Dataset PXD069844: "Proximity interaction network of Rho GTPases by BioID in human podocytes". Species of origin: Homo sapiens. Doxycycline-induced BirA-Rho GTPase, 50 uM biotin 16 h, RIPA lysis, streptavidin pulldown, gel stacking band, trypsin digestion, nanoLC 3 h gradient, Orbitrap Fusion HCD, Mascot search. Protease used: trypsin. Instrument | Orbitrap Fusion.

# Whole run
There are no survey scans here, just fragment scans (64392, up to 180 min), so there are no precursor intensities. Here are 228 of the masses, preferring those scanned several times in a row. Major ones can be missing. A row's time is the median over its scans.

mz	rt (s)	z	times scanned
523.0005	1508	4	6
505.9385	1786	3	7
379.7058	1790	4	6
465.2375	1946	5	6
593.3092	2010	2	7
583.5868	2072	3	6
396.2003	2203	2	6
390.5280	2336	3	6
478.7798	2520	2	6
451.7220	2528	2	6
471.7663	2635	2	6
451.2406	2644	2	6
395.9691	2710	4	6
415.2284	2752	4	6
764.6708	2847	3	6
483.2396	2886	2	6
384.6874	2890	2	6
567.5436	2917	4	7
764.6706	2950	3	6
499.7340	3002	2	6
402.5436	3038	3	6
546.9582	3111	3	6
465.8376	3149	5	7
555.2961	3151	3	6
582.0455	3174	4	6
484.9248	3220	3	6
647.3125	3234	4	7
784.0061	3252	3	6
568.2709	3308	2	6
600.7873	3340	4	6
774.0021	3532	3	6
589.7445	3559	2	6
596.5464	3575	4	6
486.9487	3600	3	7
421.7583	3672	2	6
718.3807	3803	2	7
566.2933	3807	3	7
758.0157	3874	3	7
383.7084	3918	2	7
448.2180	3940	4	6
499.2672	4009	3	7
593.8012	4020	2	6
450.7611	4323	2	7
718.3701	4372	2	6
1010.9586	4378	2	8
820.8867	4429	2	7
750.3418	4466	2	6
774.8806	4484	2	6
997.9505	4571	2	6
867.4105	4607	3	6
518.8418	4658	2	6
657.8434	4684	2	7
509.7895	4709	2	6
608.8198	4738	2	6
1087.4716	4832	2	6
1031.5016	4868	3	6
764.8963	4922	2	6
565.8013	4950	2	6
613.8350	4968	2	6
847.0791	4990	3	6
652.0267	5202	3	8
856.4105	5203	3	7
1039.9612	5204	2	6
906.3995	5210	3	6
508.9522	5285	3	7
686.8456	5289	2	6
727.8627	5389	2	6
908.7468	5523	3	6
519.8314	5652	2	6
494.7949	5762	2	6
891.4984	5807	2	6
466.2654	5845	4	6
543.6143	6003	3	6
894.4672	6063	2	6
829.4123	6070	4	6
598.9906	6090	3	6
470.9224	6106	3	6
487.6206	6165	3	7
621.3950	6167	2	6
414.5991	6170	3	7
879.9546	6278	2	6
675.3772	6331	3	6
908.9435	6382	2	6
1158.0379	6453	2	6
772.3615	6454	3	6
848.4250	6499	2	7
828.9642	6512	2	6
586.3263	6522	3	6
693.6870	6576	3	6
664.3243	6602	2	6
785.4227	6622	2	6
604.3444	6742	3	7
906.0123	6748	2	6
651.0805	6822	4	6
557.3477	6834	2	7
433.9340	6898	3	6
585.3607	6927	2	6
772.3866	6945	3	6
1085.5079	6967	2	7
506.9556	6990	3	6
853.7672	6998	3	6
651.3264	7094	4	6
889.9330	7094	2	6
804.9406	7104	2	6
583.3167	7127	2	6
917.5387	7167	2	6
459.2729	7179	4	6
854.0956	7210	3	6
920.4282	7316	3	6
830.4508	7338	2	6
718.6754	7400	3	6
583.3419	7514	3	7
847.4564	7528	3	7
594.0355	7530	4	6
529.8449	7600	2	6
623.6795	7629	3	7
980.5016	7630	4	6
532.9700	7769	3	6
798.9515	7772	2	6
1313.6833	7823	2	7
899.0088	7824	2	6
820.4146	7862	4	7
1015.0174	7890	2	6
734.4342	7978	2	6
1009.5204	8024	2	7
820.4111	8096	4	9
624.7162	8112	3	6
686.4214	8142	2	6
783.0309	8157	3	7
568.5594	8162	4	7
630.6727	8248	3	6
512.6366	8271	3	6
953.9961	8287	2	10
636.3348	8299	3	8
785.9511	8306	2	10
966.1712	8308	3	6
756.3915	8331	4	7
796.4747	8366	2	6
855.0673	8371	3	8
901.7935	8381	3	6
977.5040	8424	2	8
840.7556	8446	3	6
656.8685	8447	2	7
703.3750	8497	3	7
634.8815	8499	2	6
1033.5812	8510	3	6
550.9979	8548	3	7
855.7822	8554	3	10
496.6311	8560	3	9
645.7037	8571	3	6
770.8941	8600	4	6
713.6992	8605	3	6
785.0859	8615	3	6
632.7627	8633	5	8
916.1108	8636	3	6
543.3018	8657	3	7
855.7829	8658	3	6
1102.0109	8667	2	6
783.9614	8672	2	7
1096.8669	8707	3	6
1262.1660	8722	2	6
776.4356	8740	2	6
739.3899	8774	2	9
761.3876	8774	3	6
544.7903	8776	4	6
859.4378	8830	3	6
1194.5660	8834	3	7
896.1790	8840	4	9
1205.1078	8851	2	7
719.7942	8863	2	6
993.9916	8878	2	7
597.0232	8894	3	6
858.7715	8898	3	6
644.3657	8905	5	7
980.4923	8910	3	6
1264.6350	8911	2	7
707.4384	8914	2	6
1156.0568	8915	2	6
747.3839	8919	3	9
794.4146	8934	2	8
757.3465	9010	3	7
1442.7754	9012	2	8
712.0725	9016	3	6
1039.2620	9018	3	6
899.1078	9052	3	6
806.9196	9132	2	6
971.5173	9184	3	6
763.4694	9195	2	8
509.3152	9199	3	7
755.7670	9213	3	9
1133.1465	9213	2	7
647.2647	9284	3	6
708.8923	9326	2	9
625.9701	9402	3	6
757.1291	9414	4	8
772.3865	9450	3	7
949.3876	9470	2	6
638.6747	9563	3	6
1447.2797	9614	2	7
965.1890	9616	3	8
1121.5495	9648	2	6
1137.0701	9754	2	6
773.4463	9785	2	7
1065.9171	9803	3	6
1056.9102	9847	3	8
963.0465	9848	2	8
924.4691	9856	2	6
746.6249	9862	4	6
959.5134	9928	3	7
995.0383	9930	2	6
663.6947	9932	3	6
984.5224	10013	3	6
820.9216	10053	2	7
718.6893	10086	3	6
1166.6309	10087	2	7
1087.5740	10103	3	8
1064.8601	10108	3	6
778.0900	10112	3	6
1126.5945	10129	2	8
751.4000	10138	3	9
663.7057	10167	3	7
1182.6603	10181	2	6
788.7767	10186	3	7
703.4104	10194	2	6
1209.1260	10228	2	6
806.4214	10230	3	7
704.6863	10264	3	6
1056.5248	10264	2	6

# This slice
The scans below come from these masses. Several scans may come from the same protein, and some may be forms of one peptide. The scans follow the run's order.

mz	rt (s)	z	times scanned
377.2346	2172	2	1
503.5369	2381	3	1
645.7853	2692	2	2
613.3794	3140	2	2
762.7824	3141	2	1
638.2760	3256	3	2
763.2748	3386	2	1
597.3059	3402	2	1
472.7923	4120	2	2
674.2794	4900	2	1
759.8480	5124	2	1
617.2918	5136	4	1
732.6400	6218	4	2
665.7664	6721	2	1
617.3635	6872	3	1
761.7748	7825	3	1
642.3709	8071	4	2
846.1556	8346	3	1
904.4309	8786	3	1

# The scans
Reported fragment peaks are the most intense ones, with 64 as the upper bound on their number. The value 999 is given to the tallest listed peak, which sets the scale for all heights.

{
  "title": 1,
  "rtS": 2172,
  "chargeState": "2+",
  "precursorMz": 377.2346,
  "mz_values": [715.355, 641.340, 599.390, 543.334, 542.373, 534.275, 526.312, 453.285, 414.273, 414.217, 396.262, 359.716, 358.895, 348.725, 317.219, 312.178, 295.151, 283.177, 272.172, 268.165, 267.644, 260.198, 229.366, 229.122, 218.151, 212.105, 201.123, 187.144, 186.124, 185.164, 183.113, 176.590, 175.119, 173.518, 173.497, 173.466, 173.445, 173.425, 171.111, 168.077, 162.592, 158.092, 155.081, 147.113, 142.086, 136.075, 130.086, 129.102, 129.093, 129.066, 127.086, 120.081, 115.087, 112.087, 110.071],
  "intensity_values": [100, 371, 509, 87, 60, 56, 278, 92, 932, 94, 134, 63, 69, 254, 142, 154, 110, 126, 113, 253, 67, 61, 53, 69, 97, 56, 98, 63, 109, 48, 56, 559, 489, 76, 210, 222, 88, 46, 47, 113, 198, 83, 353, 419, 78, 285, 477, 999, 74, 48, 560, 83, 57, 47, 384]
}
Fragment assignments: a2 127.09, y1-18 129.10, y1-17 130.09, y1 147.11, b2 155.08, b3 212.11, y2 260.20, int. PGL 268.17, int. PGK 283.18, y3 317.22, y7^2 348.73, y4-18 396.26, y4 414.27, y5 542.37, y6 599.39
Potential peptides:
1. GPGKPGLK: 99%

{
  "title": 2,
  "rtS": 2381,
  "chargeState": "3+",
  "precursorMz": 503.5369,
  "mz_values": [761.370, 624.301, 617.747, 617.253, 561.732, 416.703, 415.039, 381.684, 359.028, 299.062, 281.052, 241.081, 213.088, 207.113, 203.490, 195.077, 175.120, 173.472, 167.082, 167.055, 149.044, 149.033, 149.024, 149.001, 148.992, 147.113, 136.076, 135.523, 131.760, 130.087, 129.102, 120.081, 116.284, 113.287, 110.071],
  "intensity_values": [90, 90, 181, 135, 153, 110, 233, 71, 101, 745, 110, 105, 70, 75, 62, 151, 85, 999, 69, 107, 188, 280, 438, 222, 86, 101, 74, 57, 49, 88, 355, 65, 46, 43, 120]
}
Fragment assignments: H immonium 110.07, F immonium 120.08, y1-18 129.10, y1-17 130.09, y1 147.11, b2-18 241.08, y7^2 416.70, y9^2 561.73, y10-17^2 617.25, y5 624.30
Potential peptides:
1. EEQC[Carboxymethyl]EAHNEFSK: 90%

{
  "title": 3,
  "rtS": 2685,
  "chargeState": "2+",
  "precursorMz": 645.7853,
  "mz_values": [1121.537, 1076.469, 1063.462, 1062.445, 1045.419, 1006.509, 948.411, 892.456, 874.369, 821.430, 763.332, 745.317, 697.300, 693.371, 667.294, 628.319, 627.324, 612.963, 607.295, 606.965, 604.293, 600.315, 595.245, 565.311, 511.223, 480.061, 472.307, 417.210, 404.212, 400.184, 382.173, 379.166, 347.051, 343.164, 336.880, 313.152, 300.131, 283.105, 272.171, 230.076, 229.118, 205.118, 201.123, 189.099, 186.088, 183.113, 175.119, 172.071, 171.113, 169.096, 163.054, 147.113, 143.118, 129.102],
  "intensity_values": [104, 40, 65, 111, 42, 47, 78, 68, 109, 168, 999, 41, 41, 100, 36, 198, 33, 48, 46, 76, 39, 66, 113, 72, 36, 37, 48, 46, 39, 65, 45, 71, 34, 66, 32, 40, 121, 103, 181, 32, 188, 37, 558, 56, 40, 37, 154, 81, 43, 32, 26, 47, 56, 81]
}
Fragment assignments: y1-18 129.10, y1 147.11, int. PA 169.10, int. NG 172.07, int. GQ 186.09, a2 201.12, b2 229.12, int. NGQ 300.13, b3 343.16, y3 379.17, y7^2 382.17, b4 400.18, b5-17 511.22, y5 595.25, b6-18 607.30, y7-18 745.32, y7 763.33, y8-17 874.37, y9 948.41, y10-17 1045.42, y10 1062.45
Potential peptides:
1. DINGQPASEC[Carboxymethyl]AK: 99%
Probable second peptide in the scan: VADNAQQQYVR, charge 2, m/z 646.32; its peaks: b2 171.11, y1 175.12, y4 565.31, y5 693.37, y6 821.43, y8 1006.51, y9 1121.54

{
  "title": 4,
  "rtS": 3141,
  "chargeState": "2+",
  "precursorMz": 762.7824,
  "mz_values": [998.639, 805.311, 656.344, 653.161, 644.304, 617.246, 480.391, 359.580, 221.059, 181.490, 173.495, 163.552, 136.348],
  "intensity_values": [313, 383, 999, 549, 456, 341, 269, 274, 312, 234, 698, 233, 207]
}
Fragment assignments: a2 221.06, y6 644.30, y7 805.31
Potential peptides:
1. SC[Carboxymethyl]NLEDC[Carboxymethyl]PDNNGK: 60%

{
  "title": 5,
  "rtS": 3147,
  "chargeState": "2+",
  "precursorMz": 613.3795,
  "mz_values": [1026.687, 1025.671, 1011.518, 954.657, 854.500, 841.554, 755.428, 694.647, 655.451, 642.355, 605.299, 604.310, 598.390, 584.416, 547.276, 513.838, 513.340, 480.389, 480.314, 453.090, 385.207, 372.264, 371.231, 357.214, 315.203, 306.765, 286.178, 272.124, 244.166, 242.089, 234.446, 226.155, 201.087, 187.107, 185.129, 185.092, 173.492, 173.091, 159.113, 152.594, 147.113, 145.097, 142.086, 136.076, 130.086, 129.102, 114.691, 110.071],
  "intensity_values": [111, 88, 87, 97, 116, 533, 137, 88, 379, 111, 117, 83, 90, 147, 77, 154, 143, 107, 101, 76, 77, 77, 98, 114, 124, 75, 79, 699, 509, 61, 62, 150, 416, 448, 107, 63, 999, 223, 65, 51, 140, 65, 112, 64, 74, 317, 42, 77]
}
Fragment assignments: y1-18 129.10, y1-17 130.09, y1 147.11, a2 173.09, int. AI 185.13, b2 201.09, y2-18 226.16, y2 244.17, b3 272.12, a4 357.21, int. AIK[Carboxymethyl] 371.23, y3 372.26, b4 385.21, y9^2 513.34, y9^2 M+1 513.84, y5 584.42, b6 642.36, y6 655.45, b7 755.43, y7 841.55, b8 854.50, y9 1025.67
Potential peptides:
1. AEAIK[Carboxymethyl]ALVKPK: 75%

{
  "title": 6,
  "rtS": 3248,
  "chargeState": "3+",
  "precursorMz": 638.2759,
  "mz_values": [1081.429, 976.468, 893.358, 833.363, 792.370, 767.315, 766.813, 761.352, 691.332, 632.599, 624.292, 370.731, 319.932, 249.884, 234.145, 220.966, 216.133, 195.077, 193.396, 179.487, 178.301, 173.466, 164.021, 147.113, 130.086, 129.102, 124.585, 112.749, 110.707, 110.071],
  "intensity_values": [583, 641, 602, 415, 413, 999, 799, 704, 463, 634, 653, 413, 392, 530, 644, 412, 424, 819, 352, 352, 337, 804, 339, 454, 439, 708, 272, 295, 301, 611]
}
Fragment assignments: H immonium 110.07, y1-18 129.10, y1-17 130.09, y1 147.11, y2-18 216.13, y2 234.15, y5 624.29, precursor-17^3 632.60, y6 761.35, b12^2 766.81, b12^2 M+1 767.32, b8 1081.43
Potential peptides:
1. TFREEQC[Carboxymethyl]EAHNEFSK: 90%

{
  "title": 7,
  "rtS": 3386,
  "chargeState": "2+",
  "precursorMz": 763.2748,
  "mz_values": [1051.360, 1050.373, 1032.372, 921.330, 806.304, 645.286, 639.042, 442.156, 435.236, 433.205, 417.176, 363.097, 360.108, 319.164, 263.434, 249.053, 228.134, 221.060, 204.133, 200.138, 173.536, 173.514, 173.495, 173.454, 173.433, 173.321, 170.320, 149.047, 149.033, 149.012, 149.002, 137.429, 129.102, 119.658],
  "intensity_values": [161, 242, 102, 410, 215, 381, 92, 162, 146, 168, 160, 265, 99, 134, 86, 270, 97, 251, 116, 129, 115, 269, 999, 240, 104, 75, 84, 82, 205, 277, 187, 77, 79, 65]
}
Fragment assignments: y1-18 129.10, y2 204.13, a2 221.06, b2 249.05, y3 319.16, b3 363.10, y4 433.21, int. PDNN[Deamidated] 442.16, y6 645.29, y7 806.30, y8 921.33, y9-18 1032.37, y9 1050.37
Potential peptides:
1. SC[Carboxymethyl]NLEDC[Carboxymethyl]PDNN[Deamidated]GK: 95%

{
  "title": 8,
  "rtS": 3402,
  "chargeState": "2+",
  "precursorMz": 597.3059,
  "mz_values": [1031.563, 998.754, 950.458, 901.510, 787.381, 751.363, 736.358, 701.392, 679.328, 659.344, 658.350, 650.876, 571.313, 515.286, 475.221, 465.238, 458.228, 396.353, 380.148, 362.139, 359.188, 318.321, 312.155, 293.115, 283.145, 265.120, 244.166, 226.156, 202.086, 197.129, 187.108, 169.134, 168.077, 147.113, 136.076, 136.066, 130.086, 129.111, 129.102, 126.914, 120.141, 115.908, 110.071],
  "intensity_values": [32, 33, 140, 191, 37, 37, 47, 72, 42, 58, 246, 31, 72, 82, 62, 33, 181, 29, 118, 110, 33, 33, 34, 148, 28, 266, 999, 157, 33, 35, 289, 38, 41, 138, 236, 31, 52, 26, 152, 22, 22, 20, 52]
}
Fragment assignments: y1-18 129.10, y1-17 130.09, Y immonium 136.08, y1 147.11, y2-18 226.16, y2 244.17, a2 265.12, b2 293.12, int. VDP 312.16, y3 359.19, b3-18 362.14, b3 380.15, int. K[Carboxymethyl]GVD 458.23, b4-18 475.22, y5 515.29, b5 679.33, y6 701.39, b6 736.36, y8 901.51, b8 950.46
Potential peptides:
1. YESLK[Carboxymethyl]GVDPK: 75%

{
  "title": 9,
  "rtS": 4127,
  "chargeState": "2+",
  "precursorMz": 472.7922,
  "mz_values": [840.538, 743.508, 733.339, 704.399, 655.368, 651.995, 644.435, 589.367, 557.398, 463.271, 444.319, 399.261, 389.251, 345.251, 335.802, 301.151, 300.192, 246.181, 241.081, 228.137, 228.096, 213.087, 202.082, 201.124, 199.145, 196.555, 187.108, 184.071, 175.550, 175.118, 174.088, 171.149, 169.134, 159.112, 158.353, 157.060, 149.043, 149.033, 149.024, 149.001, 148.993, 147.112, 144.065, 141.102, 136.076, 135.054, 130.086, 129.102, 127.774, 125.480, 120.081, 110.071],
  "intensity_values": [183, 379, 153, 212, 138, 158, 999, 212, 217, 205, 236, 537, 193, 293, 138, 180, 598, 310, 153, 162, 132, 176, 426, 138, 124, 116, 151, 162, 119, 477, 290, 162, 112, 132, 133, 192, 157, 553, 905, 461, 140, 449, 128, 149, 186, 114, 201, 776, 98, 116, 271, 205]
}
Fragment assignments: y1-18 129.10, y1-17 130.09, y1 147.11, a2 174.09, b2-18 184.07, b2 202.08, y2 246.18, int. VSL 300.19, b3 301.15, y3 345.25, int. VSLV 399.26, y4 444.32, y5 557.40, y6 644.44, y7 743.51
Potential peptides:
1. NSVSLVVVK: 99%

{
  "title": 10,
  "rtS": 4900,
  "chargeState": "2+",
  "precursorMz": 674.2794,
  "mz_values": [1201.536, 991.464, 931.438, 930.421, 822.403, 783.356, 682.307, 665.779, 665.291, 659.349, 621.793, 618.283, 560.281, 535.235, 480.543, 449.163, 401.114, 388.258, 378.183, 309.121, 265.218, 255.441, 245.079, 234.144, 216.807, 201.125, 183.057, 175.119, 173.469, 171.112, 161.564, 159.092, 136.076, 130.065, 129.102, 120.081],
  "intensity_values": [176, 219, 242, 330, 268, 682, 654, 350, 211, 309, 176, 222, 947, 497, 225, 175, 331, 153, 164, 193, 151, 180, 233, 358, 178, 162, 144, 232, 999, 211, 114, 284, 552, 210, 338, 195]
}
Fragment assignments: F immonium 120.08, y1-18 129.10, y2 234.14, b3-17 401.11, int. FGED 449.16, y5 535.24, y6 682.31, y7 783.36, y8 930.42
Potential peptides:
1. QC[Carboxymethyl]QFTFGEDSK: 99%

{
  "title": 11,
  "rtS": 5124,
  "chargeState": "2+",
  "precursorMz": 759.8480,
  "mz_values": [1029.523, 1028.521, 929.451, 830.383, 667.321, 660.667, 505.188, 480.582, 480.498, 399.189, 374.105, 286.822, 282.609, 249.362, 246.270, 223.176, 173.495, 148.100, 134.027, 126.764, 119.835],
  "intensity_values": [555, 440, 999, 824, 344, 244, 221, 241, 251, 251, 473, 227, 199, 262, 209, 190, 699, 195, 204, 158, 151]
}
Fragment assignments: b3-18 374.11, y6 667.32, y7 830.38, y8 929.45, y9 1028.52, y9 M+1 1029.52
Potential peptides:
1. ETC[Carboxymethyl]VVVYTGYGNR: 90%

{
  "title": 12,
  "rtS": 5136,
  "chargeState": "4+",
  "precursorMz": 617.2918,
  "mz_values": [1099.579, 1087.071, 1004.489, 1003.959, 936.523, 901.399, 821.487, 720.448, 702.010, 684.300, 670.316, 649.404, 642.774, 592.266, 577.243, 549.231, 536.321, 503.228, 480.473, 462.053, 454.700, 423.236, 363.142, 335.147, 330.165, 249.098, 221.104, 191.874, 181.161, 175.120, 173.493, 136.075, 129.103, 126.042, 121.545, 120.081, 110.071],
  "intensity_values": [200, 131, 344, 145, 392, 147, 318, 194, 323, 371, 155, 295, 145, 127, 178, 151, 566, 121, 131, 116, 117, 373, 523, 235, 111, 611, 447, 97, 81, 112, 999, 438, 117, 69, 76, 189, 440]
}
Fragment assignments: H immonium 110.07, F immonium 120.08, Y immonium 136.08, y1 175.12, a2 221.10, b2 249.10, a3 335.15, b3 363.14, y3 423.24, y4 536.32, b14^3 549.23, y5 649.40, b12^2 684.30, y18^3 702.01, y6 720.45, y7 821.49, y8 936.52, y9 1099.58
Potential peptides:
1. [Gln->pyro-Glu]-QHNPPSDRDAEHYDTAILFTR: 99%

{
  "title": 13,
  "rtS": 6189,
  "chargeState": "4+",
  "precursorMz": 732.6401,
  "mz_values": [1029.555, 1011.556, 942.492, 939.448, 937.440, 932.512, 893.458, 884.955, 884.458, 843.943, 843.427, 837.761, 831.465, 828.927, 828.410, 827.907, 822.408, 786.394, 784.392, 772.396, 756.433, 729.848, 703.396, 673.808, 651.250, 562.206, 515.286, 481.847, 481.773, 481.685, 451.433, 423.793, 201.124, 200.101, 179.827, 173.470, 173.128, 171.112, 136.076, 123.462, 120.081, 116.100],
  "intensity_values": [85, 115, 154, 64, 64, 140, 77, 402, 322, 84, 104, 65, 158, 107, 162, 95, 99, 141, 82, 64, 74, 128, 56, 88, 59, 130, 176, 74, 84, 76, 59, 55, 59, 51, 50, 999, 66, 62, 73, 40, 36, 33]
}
Fragment assignments: Y immonium 136.08, a2 173.13, b2 201.12, y10^2 515.29, y6 703.40, b14^2 729.85, y7-18 756.43, b15^2 786.39, y8 831.47, b17-18^2 884.46, b17-17^2 884.96, b17^2 893.46, y9 932.51, y10-18 1011.56, y10 1029.56
Potential peptides:
1. ISGSVTSAK[Carboxymethyl]PGYHDIITIPTGATNIEVK: 30%

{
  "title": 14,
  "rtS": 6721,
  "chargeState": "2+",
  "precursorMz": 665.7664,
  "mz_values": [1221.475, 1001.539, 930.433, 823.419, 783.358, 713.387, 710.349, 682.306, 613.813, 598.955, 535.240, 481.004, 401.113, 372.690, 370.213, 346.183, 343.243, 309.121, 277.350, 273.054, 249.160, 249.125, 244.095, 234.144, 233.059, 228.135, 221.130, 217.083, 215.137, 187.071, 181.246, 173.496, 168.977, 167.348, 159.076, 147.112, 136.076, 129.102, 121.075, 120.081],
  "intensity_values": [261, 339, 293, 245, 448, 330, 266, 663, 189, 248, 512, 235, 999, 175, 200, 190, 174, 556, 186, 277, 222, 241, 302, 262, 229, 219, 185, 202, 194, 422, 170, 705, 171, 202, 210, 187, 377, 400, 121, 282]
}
Against scan 10, this peptide measures about 17.03 Da lighter. Shared peaks include scan 10's y2, y5, y6, y7 and y8.
Fragment assignments: F immonium 120.08, y1-18 129.10, y1 147.11, y2 234.14, b2 273.05, b3 401.11, y5 535.24, y6 682.31, y7 783.36, y8 930.43
Potential peptides:
1. [Gln->pyro-Glu]-QC[Carboxymethyl]QFTFGEDSK: 99%

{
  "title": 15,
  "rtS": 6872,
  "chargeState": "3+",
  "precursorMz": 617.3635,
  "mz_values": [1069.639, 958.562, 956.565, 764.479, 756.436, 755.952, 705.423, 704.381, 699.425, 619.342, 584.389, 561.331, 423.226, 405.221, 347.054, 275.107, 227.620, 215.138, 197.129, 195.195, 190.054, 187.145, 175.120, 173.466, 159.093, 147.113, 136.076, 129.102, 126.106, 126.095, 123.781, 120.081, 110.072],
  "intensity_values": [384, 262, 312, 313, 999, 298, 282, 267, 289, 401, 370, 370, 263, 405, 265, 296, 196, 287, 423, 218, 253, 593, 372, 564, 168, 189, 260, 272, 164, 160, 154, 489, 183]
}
Fragment assignments: y1-18 129.10, y1 147.11, b4-18 423.23, y5 584.39, y13^2 705.42, y14^2 755.95, y7 756.44, y10 1069.64
Potential peptides:
1. EPLTIQVLTVGN[Deamidated]ALRPK: 98%

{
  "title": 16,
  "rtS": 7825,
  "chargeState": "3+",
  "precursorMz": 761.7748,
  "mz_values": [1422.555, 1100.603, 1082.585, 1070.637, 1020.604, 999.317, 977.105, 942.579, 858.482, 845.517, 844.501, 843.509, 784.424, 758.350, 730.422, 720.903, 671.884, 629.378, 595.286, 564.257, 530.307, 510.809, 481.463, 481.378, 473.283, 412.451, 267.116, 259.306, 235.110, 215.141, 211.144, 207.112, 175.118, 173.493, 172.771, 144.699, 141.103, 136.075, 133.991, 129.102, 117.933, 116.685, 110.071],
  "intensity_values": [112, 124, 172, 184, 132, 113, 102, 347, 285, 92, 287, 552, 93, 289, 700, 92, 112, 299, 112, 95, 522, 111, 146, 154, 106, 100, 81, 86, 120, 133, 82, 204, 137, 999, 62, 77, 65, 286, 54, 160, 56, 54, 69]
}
Fragment assignments: y1 175.12, a2 207.11, int. PL 211.14, int. LT 215.14, b2 235.11, y4 473.28, y5 530.31, y6 629.38, b13^2 720.90, y7 730.42, y8 843.51, y9 942.58, y10 1070.64, b10-18 1082.59, b10 1100.60
Potential peptides:
1. SFSPLKEPLTIQVLTVGNALR: 99%

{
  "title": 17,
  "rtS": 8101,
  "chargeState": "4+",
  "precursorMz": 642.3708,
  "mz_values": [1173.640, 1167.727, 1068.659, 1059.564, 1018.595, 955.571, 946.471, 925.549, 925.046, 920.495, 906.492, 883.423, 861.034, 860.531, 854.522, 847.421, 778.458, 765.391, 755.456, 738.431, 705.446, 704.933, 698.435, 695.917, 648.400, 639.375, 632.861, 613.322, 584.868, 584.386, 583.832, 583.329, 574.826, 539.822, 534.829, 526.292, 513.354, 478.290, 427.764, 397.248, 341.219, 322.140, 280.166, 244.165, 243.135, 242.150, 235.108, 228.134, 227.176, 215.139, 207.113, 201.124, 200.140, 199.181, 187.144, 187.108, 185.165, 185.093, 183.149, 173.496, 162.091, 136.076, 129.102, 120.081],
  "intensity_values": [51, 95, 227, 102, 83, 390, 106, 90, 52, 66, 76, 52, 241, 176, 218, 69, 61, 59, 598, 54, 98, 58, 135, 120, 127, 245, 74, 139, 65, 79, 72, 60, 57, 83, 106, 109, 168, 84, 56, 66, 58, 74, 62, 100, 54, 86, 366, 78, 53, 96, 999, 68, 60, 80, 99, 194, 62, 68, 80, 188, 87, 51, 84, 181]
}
Fragment assignments: F immonium 120.08, y1-18 129.10, int. SP 185.09, int. LT-28 187.14, int. QV-28 200.14, int. TV 201.12, a2 207.11, int. LT 215.14, int. QV 228.13, b2 235.11, int. IQ 242.15, y2 244.17, b3 322.14, int. IQV 341.22, int. PLK[Carboxymethyl] 397.25, y8^2 427.76, y9^2 478.29, y4 513.35, int. PLK[Carboxymethyl]E 526.29, y10^2 534.83, y5 584.39, y12^2 648.40, y13-18^2 695.92, y6 698.44, y13^2 704.93, y7-17 738.43, y7 755.46, b7 847.42, y8 854.52, y16^2 860.53, y16^2 M+1 861.03, y17^2 925.05, y17^2 M+1 925.55, y9 955.57, y10 1068.66, y11 1167.73
Potential peptides:
1. SFSPLK[Carboxymethyl]EPLTIQVLTVGNALRPK: 70%

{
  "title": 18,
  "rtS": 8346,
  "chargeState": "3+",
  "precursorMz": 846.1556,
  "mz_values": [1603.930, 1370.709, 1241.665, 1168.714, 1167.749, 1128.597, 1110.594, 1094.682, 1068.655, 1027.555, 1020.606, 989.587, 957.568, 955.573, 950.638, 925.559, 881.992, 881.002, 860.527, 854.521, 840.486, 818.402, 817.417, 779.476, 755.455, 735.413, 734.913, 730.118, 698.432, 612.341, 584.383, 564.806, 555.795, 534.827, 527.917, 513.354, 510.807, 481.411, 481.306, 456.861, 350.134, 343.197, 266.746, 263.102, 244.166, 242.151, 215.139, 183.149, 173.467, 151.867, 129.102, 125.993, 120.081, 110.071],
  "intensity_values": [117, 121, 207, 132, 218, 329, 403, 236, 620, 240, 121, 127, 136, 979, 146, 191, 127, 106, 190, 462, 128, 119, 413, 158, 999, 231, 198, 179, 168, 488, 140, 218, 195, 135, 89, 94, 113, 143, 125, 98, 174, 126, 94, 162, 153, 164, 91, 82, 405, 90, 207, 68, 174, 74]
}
Fragment assignments: F immonium 120.08, y1-18 129.10, int. LT 215.14, int. IQ 242.15, y2 244.17, b2 263.10, int. TIQ 343.20, b3 350.13, y4 513.35, y10^2 534.83, b10-18^2 555.80, b10^2 564.81, y5 584.38, b11-18^2 612.34, y6 698.43, b13^2 734.91, b13^2 M+1 735.41, y7 755.46, b7 817.42, precursor-17^3 840.49, y8 854.52, y16^2 860.53, y9 955.57, b9 1027.56, y10 1068.66, b10-18 1110.59, b10 1128.60, b11 1241.67
Potential peptides:
1. [Formyl]-SFSPLKEPLTIQVLTVGNALRPK: 45%
2. S[Formyl]FSPLKEPLTIQVLTVGNALRPK: 40%
Too few site-determining ions to place the modification firmly.

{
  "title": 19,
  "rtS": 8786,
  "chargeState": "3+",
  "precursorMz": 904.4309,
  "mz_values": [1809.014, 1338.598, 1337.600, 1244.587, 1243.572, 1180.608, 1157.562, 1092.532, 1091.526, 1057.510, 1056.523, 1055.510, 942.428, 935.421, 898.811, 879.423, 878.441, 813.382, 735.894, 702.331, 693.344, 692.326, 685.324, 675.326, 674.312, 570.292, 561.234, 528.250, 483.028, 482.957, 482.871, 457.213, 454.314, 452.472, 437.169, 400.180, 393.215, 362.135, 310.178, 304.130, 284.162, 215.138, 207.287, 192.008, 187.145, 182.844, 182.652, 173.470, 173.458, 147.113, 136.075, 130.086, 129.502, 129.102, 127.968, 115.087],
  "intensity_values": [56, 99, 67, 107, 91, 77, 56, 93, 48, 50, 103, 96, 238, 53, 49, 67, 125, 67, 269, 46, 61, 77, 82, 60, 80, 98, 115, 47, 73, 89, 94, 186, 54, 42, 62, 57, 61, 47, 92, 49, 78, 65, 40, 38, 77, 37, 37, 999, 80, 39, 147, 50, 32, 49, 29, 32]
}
Fragment assignments: a2 115.09, y1-18 129.10, y1-17 130.09, Y immonium 136.08, y1 147.11, y2 310.18, y3-64 393.22, int. LNGD 400.18, int. DGTY 437.17, y3 457.21, b6-18 561.23, y4 570.29, b7-18 674.31, y5 685.32, b7 692.33, y6 813.38, y7 942.43, y8 1055.51, y8 M+1 1056.52, b13-18 1337.60, b13-17 1338.60
Potential peptides:
1. AADGTYILNGDYTLSTLEQDIM[Oxidation]YK: 90%

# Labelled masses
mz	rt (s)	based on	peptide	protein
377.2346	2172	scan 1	GPGKPGLK	SMN1
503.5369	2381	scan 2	EEQC[Carboxymethyl]EAHNEFSK	ADAMTS1
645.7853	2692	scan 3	DINGQPASEC[Carboxymethyl]AK	ADAMTS1
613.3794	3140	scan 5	AEAIK[Carboxymethyl]ALVKPK (uncertain)	RPL29, if the peptide is right
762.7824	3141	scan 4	SC[Carboxymethyl]NLEDC[Carboxymethyl]PDNNGK (uncertain)	ADAMTS1, if the peptide is right
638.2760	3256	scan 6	TFREEQC[Carboxymethyl]EAHNEFSK	ADAMTS1
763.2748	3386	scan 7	SC[Carboxymethyl]NLEDC[Carboxymethyl]PDNN[Deamidated]GK	ADAMTS1
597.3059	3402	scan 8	YESLK[Carboxymethyl]GVDPK (uncertain)	RPL29, if the peptide is right
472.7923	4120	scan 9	NSVSLVVVK	ADAMTS1
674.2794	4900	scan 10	QC[Carboxymethyl]QFTFGEDSK	ADAMTS1
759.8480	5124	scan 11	ETC[Carboxymethyl]VVVYTGYGNR	SMN1
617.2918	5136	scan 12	[Gln->pyro-Glu]-QHNPPSDRDAEHYDTAILFTR	ADAMTS1
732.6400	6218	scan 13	ISGSVTSAK[Carboxymethyl]PGYHDIITIPTGATNIEVK (only a guess)	ADAMTS1, if the peptide is right
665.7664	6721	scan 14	[Gln->pyro-Glu]-QC[Carboxymethyl]QFTFGEDSK	ADAMTS1
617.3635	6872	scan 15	EPLTIQVLTVGN[Deamidated]ALRPK	ADAMTS1
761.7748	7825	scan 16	SFSPLKEPLTIQVLTVGNALR	ADAMTS1
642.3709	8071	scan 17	SFSPLK[Carboxymethyl]EPLTIQVLTVGNALRPK (uncertain)	ADAMTS1, if the peptide is right
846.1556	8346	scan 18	[Formyl]-SFSPLKEPLTIQVLTVGNALRPK (site uncertain)	ADAMTS1
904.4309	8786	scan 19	AADGTYILNGDYTLSTLEQDIM[Oxidation]YK	ADAMTS1

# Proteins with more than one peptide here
- Scans 1 and 11: 2 peptides of Survival motor neuron protein (SMN1, Q16637). These scans cover residues 121-133 and 206-213 of its 294 residues.
- Scans 2, 3, 6, 7, 9, 10, 12, 14, 15, 16, 18 and 19: 11 peptides of A disintegrin and metalloproteinase with thrombospondin motifs 1 (ADAMTS1, Q9UHI8). These scans cover residues 300-308, 338-358, 487-497, 607-634, 772-795, 813-835 and 883-894 of its 967 residues. Scans 4, 13 and 17 may belong here too.